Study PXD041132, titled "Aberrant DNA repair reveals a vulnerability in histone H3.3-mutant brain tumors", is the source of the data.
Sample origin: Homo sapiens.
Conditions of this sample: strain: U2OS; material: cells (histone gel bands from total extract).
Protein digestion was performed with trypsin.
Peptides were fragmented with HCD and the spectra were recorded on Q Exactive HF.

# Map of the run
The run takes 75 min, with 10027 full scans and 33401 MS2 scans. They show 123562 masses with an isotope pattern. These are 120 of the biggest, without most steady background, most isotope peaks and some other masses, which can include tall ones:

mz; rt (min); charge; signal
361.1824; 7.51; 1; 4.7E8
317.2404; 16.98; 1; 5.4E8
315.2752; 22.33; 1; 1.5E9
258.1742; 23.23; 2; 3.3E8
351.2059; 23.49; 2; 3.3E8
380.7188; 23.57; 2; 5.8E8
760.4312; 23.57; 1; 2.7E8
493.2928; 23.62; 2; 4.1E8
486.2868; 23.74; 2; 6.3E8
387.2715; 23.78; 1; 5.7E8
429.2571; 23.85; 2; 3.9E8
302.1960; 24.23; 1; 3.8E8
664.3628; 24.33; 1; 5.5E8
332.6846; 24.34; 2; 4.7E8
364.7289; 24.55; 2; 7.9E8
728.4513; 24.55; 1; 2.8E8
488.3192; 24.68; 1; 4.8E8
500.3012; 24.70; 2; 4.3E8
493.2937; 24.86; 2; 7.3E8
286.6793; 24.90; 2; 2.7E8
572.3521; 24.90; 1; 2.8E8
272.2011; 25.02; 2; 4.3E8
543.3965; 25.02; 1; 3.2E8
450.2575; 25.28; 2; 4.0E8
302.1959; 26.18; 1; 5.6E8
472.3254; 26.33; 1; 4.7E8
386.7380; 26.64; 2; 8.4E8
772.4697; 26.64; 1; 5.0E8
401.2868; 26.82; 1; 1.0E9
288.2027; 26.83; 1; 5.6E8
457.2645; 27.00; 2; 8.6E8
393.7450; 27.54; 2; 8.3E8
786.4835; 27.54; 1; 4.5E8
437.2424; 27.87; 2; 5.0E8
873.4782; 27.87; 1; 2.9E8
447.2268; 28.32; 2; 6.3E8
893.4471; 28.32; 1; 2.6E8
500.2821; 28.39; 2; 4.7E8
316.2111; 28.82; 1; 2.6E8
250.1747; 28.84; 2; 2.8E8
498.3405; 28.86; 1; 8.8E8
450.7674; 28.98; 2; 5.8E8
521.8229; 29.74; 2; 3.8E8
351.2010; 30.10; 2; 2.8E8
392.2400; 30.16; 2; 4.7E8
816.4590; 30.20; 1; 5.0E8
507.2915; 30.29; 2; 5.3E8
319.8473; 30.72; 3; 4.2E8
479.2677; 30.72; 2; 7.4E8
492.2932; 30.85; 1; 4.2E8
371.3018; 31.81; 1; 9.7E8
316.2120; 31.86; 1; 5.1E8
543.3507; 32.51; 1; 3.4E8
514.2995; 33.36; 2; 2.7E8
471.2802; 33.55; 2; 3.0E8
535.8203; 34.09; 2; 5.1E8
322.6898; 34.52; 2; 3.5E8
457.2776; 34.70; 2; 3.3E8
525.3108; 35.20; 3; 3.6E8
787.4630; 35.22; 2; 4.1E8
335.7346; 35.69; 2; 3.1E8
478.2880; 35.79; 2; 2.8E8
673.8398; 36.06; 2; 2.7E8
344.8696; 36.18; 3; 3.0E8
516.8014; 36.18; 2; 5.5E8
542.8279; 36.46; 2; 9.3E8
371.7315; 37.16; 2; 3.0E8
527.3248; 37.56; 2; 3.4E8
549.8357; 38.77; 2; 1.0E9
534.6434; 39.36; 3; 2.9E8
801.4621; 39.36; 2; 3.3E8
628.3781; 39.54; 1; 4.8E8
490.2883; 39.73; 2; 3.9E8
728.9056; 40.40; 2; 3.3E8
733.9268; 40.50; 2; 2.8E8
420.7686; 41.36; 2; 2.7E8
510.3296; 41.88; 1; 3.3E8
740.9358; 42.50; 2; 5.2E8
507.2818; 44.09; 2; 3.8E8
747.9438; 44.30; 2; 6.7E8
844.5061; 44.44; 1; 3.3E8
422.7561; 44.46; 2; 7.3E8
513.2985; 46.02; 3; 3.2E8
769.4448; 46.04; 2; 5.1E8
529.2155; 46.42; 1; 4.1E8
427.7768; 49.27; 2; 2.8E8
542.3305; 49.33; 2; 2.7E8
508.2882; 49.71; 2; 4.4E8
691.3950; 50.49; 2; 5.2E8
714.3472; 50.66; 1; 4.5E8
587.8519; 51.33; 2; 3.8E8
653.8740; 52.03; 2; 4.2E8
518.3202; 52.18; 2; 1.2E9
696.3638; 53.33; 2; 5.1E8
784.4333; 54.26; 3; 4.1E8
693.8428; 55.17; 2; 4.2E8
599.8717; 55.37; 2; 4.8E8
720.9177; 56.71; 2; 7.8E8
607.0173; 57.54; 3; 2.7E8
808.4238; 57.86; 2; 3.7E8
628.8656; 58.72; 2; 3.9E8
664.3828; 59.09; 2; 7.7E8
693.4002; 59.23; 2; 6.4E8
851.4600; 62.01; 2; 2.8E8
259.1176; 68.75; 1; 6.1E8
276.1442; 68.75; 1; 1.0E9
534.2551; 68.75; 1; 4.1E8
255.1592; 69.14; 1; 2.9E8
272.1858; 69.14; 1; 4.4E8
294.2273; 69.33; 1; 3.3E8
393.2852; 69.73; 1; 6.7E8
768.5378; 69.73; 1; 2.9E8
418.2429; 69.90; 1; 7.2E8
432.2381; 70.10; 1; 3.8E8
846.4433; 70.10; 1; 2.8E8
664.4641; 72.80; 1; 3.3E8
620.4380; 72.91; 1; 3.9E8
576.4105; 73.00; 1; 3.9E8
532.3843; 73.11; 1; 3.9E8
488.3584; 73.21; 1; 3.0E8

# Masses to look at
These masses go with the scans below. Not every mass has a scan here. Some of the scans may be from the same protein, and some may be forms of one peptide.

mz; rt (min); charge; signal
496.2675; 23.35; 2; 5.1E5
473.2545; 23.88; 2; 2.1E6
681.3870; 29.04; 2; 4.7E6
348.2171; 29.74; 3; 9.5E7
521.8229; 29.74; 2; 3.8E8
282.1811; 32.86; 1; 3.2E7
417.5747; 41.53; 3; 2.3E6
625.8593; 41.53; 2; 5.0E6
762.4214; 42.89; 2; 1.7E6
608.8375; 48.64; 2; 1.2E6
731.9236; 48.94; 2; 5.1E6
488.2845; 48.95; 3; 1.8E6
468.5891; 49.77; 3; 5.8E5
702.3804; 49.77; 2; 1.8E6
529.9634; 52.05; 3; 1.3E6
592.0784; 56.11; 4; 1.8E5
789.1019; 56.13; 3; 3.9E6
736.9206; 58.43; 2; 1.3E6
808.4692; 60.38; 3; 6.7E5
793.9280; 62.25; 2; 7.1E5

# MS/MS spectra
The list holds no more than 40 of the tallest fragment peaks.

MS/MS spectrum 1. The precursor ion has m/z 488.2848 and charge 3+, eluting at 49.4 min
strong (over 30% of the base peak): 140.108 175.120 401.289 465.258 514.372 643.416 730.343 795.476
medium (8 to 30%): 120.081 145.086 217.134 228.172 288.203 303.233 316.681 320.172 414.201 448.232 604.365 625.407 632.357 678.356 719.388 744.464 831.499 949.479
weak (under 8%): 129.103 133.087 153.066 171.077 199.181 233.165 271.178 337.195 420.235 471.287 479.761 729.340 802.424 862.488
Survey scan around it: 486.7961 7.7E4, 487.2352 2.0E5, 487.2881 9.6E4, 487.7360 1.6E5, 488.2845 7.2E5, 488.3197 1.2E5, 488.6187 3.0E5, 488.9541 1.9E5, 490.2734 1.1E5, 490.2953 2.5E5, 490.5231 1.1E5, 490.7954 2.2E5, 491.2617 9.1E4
Best match: RYQK[+56.0262]STELLIR (very likely)
Explained peaks: 175.120 is y1, 271.178 is y2-NH3, 288.203 is y2, 316.681 is b4²⁺, 320.172 is b2, 401.289 is y3, 420.235 is a3, 448.232 is b3, 514.372 is y4, 625.407 is y5-H2O, 632.357 is b4, 643.416 is y5, 719.388 is b5, 744.464 is y6, 802.424 is b6-H2O, 831.499 is y7, 949.479 is b7

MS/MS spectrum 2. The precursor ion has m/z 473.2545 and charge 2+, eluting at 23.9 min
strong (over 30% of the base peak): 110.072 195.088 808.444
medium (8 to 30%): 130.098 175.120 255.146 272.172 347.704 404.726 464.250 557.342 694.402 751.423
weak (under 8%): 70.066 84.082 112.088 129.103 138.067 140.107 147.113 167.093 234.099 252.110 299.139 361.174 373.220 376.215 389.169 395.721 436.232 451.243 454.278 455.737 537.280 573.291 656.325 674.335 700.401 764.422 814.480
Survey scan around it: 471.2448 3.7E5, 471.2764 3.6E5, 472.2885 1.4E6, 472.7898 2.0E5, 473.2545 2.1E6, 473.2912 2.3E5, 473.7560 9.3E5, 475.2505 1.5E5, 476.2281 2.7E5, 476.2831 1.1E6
Best match: HGGHK[+56.0262]TPR (very likely)
Explained peaks: 70.066 is immonium P, 110.072 is immonium H, 112.088 is immonium R-NH3, 167.093 is a2, 175.120 is y1, 195.088 is b2, 234.099 is b3-H2O, 252.110 is b3, 255.146 is y2-NH3, 272.172 is y2, 347.704 is y5²⁺, 361.174 is a4, 373.220 is y3, 376.215 is y6²⁺, 389.169 is b4, 395.721 is y7-H2O²⁺, 404.726 is y7²⁺, 436.232 is int(GGHK[+56.0262]), 464.250 is p-H2O²⁺, 557.342 is y4, 573.291 is b5, 656.325 is b6-H2O, 674.335 is b6, 694.402 is y5, 751.423 is y6, 808.444 is y7

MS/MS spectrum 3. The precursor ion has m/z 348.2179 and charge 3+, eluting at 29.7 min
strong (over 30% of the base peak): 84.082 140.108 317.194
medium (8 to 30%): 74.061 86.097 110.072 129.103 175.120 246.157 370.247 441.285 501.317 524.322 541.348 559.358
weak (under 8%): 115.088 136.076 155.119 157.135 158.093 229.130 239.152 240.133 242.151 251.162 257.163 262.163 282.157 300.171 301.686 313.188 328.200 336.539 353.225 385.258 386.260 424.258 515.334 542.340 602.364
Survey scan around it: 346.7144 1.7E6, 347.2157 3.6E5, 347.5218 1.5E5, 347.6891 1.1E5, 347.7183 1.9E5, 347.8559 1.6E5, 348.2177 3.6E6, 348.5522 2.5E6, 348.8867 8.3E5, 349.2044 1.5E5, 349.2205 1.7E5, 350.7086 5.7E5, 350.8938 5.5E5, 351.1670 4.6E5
Best match: KQLATK[+56.0262]AAR (very likely)
Explained peaks: 74.061 is immonium T, 84.082 is immonium K-NH3, 86.097 is immonium L/I, 158.093 is y1-NH3, 175.120 is y1, 229.130 is y2-NH3, 239.152 is b2-H2O, 240.133 is b2-NH3, 242.151 is int(QL), 246.157 is y2, 251.162 is y4²⁺, 257.163 is b2, 300.171 is y3-NH3, 301.686 is y5²⁺, 313.188 is int(QLA), 317.194 is y3, 328.200 is y6-H2O²⁺, 370.247 is b3, 424.258 is b4-NH3, 441.285 is b4, 501.317 is y4, 524.322 is b5-H2O, 602.364 is y5

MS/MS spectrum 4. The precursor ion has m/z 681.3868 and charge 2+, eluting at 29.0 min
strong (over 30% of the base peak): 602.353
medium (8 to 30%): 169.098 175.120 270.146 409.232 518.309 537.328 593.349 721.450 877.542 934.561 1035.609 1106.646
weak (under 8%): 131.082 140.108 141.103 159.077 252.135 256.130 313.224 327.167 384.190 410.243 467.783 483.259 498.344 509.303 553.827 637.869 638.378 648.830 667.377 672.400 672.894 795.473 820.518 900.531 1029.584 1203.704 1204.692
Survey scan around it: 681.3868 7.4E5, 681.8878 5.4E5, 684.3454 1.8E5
Best match: SAPATGGVK[+56.0262]KPHR (likely) / SAPATGGVKK[+56.0262]PHR (long shot)
Explained peaks, assuming the first: 131.082 is a2, 141.103 is int(AP-CO), 159.077 is b2, 169.098 is int(AP), 175.120 is y1, 252.135 is int(PAT-H2O), 256.130 is b3, 270.146 is int(PAT), 313.224 is int(K[+56.0262]K), 327.167 is b4, 384.190 is int(PATGG), 409.232 is y3, 467.783 is y8²⁺, 483.259 is int(PATGGV), 509.303 is y9-H2O²⁺, 518.309 is y9²⁺, 537.328 is y4, 553.827 is y10²⁺, 593.349 is y11-H2O²⁺, 602.353 is y11²⁺, 637.869 is y12²⁺, 721.450 is y5, 820.518 is y6, 877.542 is y7, 934.561 is y8, 1035.609 is y9, 1106.646 is y10, 1203.704 is y11

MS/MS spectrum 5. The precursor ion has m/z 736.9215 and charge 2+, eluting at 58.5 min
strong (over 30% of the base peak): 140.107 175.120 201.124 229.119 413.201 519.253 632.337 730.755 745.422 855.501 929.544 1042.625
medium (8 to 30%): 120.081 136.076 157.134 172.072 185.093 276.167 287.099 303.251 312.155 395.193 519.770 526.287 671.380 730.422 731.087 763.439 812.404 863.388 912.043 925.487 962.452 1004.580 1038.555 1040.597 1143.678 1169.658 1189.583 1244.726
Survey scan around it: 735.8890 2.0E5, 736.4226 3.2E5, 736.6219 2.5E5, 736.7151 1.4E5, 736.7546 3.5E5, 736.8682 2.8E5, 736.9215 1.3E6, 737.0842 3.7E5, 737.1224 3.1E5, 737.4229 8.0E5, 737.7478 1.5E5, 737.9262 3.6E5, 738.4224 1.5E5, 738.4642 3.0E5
Best match: DITTIK[+56.0262]LLNETR (very likely)
Explained peaks: 175.120 is y1, 201.124 is a2, 229.119 is b2, 276.167 is y2, 312.155 is b3-H2O, 413.201 is b4-H2O, 519.253 is y4, 526.287 is b5-H2O, 632.337 is y5, 745.422 is y6, 929.544 is y7, 1042.625 is y8, 1143.678 is y9, 1244.726 is y10

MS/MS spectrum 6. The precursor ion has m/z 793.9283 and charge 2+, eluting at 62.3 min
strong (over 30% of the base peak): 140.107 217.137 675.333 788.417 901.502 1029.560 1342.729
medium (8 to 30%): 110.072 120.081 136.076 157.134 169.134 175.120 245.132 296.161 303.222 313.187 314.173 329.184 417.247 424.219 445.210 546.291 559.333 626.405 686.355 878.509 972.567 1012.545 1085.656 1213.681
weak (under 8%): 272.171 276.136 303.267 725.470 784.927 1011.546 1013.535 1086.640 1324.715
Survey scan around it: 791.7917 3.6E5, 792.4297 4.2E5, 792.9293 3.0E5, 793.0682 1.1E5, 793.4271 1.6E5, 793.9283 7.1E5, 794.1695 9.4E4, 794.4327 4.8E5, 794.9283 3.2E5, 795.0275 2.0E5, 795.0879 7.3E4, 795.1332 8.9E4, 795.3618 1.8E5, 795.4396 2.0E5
Best match: IMEK[+56.0262]QLLEELER (very likely)
Explained peaks: 175.120 is y1, 217.137 is a2, 245.132 is b2, 296.161 is int(EK[+56.0262]-H2O), 313.187 is int(K[+56.0262]Q), 314.173 is int(EK[+56.0262]), 417.247 is y3, 445.210 is int(MEK[+56.0262]), 546.291 is y4, 675.333 is y5, 686.355 is b5, 784.927 is p-H2O²⁺, 788.417 is y6, 901.502 is y7, 1011.546 is y8-H2O, 1029.560 is y8, 1213.681 is y9, 1324.715 is y10-H2O, 1342.729 is y10

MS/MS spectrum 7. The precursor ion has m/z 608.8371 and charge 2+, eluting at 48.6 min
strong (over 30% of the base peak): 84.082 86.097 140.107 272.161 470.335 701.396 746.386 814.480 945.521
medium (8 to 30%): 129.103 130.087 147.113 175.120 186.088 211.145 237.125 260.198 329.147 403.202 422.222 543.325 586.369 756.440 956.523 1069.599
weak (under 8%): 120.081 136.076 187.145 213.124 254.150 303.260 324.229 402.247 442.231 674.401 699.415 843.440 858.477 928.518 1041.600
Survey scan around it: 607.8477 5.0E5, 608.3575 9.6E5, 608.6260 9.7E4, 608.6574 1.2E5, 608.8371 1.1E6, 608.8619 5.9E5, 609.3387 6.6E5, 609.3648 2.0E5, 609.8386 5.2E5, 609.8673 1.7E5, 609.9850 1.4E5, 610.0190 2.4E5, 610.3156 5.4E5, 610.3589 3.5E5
Best match: SK[+56.0262]MIDK[+56.0262]NLR (very likely)
Explained peaks: 86.097 is immonium L/I, 175.120 is y1, 254.150 is b2-H2O, 272.161 is b2, 402.247 is y3, 403.202 is b3, 586.369 is y4, 701.396 is y5, 814.480 is y6, 945.521 is y7

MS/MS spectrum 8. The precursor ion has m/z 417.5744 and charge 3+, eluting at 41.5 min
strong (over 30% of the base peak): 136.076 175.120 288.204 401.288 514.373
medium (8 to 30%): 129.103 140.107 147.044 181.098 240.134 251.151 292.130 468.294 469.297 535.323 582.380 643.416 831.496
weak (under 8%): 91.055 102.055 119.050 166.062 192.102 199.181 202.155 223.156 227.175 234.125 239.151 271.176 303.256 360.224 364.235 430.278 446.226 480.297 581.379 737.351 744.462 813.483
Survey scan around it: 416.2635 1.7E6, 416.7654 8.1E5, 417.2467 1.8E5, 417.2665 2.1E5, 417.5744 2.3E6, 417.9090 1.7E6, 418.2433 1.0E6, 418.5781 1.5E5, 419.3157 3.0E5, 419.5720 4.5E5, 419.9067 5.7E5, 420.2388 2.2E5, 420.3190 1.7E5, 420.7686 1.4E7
Against scan 1, the neutral mass is about 212.13 Da lighter. The peaks in common include that scan's y1, y2, y3, y4, y5, y6 and y7. Shifted by that mass: scan 1's b7 to 737.351 (b6 here).
Best match: YQKSTELLIR (near certain)
Explained peaks: 102.055 is immonium E, 136.076 is immonium Y, 175.120 is y1, 199.181 is int(LL-CO), 227.175 is int(LL), 271.176 is y2-NH3, 288.204 is y2, 292.130 is b2, 401.288 is y3, 446.226 is int(KSTE), 480.297 is y8²⁺, 514.373 is y4, 535.323 is y9-H2O²⁺, 643.416 is y5, 737.351 is b6, 744.462 is y6, 813.483 is y7-H2O, 831.496 is y7

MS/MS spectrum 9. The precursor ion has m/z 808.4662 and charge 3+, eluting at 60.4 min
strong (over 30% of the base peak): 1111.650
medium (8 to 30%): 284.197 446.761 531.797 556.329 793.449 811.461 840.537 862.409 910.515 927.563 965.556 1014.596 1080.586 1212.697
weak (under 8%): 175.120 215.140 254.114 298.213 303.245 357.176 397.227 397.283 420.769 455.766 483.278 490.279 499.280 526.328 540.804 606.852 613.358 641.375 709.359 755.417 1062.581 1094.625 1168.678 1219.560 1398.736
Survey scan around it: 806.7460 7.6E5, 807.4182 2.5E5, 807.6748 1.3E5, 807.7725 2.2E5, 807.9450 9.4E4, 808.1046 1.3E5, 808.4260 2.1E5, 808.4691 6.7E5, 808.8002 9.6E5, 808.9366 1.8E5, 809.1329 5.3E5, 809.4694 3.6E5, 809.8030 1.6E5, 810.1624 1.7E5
Best match: VK[+56.0262]LESPTVSTLTPSSPGK[+56.0262]LLTR (very likely)
Explained peaks: 175.120 is y1, 215.140 is int(TL), 284.197 is b2, 298.213 is int(K[+56.0262]L), 397.227 is b7-H2O²⁺, 397.283 is b3, 420.769 is y7²⁺, 446.761 is b8-H2O²⁺, 455.766 is b8²⁺, 490.279 is b9-H2O²⁺, 499.280 is b9²⁺, 526.328 is b4, 540.804 is b10-H2O²⁺, 556.329 is y10²⁺, 606.852 is y11²⁺, 613.358 is b5, 793.449 is b7-H2O, 811.461 is b7, 840.537 is y7, 910.515 is b8, 927.563 is y8, 1014.596 is y9, 1080.586 is b10-H2O, 1094.625 is y10-NH3, 1111.650 is y10, 1212.697 is y11

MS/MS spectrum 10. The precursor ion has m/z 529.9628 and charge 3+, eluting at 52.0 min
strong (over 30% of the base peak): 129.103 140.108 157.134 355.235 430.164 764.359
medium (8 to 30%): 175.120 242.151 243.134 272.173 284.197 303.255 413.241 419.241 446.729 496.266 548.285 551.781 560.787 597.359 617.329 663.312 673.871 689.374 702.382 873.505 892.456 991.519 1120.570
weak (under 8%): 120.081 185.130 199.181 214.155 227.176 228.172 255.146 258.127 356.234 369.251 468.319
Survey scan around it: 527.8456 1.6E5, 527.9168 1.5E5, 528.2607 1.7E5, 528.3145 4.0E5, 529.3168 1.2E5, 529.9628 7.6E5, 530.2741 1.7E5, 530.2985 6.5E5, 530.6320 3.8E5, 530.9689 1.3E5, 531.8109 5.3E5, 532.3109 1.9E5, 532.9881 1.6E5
Best match: K[+56.0262]GLIEVKTDEFPR (toss-up) / [+56.0262]-KGLIEVKTDEFPR (long shot)
Explained peaks, assuming the first: 120.081 is immonium F, 157.134 is a1, 175.120 is y1, 199.181 is int(LI-CO), 214.155 is a2, 227.176 is int(LI), 228.172 is int(VK), 242.151 is b2, 243.134 is int(IE), 255.146 is y2-NH3, 272.173 is y2, 284.197 is int(GLI), 355.235 is b3, 413.241 is int(GLIE), 419.241 is y3, 446.729 is y7²⁺, 468.319 is b4, 496.266 is y8²⁺, 548.285 is y4, 551.781 is y9-H2O²⁺, 560.787 is y9²⁺, 597.359 is b5, 617.329 is y10²⁺, 663.312 is y5, 673.871 is y11²⁺, 702.382 is y12²⁺, 764.359 is y6, 892.456 is y7, 991.519 is y8, 1120.570 is y9

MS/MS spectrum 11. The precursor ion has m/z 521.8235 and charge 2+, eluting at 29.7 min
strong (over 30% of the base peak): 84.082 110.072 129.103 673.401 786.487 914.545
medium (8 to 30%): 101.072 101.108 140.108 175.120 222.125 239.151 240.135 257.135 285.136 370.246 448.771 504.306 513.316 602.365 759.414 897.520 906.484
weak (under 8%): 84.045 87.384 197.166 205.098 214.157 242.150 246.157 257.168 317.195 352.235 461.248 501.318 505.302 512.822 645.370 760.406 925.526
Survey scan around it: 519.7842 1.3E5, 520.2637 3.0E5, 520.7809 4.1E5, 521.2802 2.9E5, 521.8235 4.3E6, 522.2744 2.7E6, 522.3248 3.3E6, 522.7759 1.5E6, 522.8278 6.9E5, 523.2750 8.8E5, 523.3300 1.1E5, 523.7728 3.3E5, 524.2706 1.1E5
Same neutral mass as scan 3, in a different charge state and at about the same time. The peaks in common include scan 3's b3, y1, y2, y3, y4 and y5.
Best match: KQLATK[+56.0262]AAR (very likely)
Explained peaks: 84.045 is immonium Q-NH3, 84.082 is immonium K-NH3, 101.072 is immonium Q, 101.108 is a1, 175.120 is y1, 214.157 is int(QL-CO), 239.151 is b2-H2O, 240.135 is b2-NH3, 242.150 is int(QL), 246.157 is y2, 317.195 is y3, 352.235 is b3-H2O, 370.246 is b3, 448.771 is y8-H2O²⁺, 501.318 is y4, 512.822 is p-H2O²⁺, 513.316 is p-NH3²⁺, 602.365 is y5, 673.401 is y6, 786.487 is y7, 897.520 is y8-NH3, 914.545 is y8

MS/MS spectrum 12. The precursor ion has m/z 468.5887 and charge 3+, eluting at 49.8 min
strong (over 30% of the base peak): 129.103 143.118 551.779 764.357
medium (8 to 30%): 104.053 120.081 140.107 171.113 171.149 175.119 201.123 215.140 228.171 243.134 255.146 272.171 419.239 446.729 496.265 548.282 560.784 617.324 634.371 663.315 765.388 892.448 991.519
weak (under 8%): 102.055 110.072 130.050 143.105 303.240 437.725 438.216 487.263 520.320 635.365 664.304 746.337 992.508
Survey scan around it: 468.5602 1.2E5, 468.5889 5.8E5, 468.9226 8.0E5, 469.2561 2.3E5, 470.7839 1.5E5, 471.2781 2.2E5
Best match: GLIEVKTDEFPR (near certain)
Explained peaks: 102.055 is immonium E, 120.081 is immonium F, 143.118 is a2, 171.113 is b2, 175.119 is y1, 215.140 is int(IE-CO), 228.171 is int(VK), 243.134 is int(IE), 255.146 is y2-NH3, 272.171 is y2, 419.239 is y3, 437.725 is y7-H2O²⁺, 438.216 is y7-NH3²⁺, 446.729 is y7²⁺, 487.263 is y8-H2O²⁺, 496.265 is y8²⁺, 548.282 is y4, 551.779 is y9-H2O²⁺, 560.784 is y9²⁺, 617.324 is y10²⁺, 663.315 is y5, 746.337 is y6-H2O, 764.357 is y6, 892.448 is y7, 991.519 is y8

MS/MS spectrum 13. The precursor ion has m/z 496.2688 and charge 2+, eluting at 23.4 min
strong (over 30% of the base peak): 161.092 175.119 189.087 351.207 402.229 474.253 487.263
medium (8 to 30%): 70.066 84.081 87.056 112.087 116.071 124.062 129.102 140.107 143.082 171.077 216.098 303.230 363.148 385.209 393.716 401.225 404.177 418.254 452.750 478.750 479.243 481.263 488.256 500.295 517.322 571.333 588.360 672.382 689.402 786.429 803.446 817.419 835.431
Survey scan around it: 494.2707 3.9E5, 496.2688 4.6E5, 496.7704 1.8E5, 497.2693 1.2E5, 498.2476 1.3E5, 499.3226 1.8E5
Best match: STNTAVSRR (near certain)
Explained peaks: 87.056 is immonium N, 112.087 is immonium R-NH3, 161.092 is a2, 171.077 is b2-H2O, 175.119 is y1, 189.087 is b2, 216.098 is int(TN), 393.716 is y7-NH3²⁺, 401.225 is y3-NH3, 402.229 is y7²⁺, 404.177 is b4, 418.254 is y3, 452.750 is y8²⁺, 487.263 is p-H2O²⁺, 500.295 is y4-NH3, 517.322 is y4, 571.333 is y5-NH3, 588.360 is y5, 672.382 is y6-NH3, 689.402 is y6, 786.429 is y7-NH3, 803.446 is y7, 817.419 is b8

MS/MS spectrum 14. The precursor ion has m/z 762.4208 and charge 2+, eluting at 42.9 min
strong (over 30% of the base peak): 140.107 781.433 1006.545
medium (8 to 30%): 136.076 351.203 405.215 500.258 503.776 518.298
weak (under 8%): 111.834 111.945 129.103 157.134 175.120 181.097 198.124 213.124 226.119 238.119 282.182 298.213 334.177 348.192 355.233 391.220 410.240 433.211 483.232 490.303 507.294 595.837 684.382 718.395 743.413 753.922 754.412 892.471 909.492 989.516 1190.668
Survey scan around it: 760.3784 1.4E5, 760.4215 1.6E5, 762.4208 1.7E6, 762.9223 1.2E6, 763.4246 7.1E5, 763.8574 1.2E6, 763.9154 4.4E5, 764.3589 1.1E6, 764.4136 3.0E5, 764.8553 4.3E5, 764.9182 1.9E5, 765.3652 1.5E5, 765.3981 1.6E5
Best match: IGYK[+56.0262]PQPK[+56.0262]PNNR (very likely)
Explained peaks: 136.076 is immonium Y, 175.120 is y1, 198.124 is int(PQ-CO), 226.119 is int(PQ), 282.182 is int(K[+56.0262]P), 334.177 is b3, 348.192 is int(YK[+56.0262]), 391.220 is y6²⁺, 405.215 is int(GYK[+56.0262]), 410.240 is int(K[+56.0262]PQ), 483.232 is y4-NH3, 490.303 is a4, 500.258 is y4, 503.776 is y8²⁺, 507.294 is int(K[+56.0262]PQP), 518.298 is b4, 595.837 is y9²⁺, 684.382 is y5, 743.413 is b6, 781.433 is y6, 892.471 is y7-NH3, 909.492 is y7, 989.516 is y8-NH3, 1006.545 is y8, 1190.668 is y9

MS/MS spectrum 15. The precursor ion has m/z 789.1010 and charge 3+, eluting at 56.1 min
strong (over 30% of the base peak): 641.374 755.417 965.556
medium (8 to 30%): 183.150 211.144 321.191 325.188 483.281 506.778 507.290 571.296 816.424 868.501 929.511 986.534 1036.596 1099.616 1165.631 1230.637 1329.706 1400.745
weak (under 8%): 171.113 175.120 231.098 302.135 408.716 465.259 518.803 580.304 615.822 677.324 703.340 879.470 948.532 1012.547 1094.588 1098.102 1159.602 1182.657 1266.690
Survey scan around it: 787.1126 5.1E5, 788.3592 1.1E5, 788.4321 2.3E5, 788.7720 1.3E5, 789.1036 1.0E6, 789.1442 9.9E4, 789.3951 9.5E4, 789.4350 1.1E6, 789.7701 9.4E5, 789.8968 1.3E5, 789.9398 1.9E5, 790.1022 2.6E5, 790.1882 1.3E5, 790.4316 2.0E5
Best match: VAPEEHPILLTEAPLNPK[+56.0262]ANR (very likely)
Explained peaks: 171.113 is b2, 175.120 is y1, 183.150 is int(PI-CO), 211.144 is int(PI), 231.098 is int(TE), 302.135 is int(TEA), 321.191 is y5²⁺, 325.188 is int(PLN), 483.281 is y8²⁺, 518.803 is y9²⁺, 641.374 is y5, 703.340 is int(PEEHPI), 755.417 is y6, 868.501 is y7, 948.532 is y8-NH3, 965.556 is y8, 986.534 is b9, 1036.596 is y9, 1098.102 is y19²⁺, 1099.616 is b10, 1165.631 is y10, 1182.657 is b11-H2O, 1266.690 is y11, 1329.706 is b12, 1400.745 is b13

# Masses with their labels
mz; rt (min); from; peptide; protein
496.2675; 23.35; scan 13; STNTAVSRR; ARGLU1
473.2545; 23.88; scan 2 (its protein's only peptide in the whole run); HGGHK[+56.0262]TPR; PRKAB1 (rests on one peptide)
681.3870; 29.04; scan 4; SAPATGGVK[+56.0262]KPHR (site uncertain); H3C1 (or a close relative)
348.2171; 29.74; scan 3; KQLATK[+56.0262]AAR; H3C1 (or a close relative)
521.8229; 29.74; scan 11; KQLATK[+56.0262]AAR; H3C1 (or a close relative)
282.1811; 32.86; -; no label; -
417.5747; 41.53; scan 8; YQKSTELLIR; H3C1 (or a close relative)
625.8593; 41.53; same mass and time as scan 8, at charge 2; YQKSTELLIR; H3C1 (or a close relative)
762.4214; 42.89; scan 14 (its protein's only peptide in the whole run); IGYK[+56.0262]PQPK[+56.0262]PNNR; CDC26 (rests on one peptide)
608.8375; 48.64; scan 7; SK[+56.0262]MIDK[+56.0262]NLR; GNAI2
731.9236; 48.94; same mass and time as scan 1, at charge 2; RYQK[+56.0262]STELLIR; H3C1 (or a close relative)
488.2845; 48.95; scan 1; RYQK[+56.0262]STELLIR; H3C1 (or a close relative)
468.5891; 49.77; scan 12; GLIEVKTDEFPR; ACAT2
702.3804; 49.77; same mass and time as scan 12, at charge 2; GLIEVKTDEFPR; ACAT2
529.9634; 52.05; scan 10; K[+56.0262]GLIEVKTDEFPR (site uncertain); ACAT2
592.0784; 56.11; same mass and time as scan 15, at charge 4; VAPEEHPILLTEAPLNPK[+56.0262]ANR; POTEE (or a close relative)
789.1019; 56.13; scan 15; VAPEEHPILLTEAPLNPK[+56.0262]ANR; POTEE (or a close relative)
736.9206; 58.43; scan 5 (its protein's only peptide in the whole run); DITTIK[+56.0262]LLNETR; PEX3 (rests on one peptide)
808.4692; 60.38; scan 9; VK[+56.0262]LESPTVSTLTPSSPGK[+56.0262]LLTR; PYCR2
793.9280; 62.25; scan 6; IMEK[+56.0262]QLLEELER; ARGLU1

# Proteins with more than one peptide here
- Scans 1, 3, 4, 8 and 11: 4 peptides of Histone H3.1 (H3C1, P68431). These scans cover residues 19-27, 29-41 and 54-64 of its 136 residues. Each could also come from a close relative.
- Scans 6 and 13: 2 peptides of Arginine and glutamate-rich protein 1 (ARGLU1, Q9NWB6). These scans cover residues 60-68 and 167-178 of its 273 residues.
- Scans 10 and 12: 2 peptides of Acetyl-CoA acetyltransferase, cytosolic (ACAT2, Q9BWD1). These scans cover residues 211-223 of its 397 residues.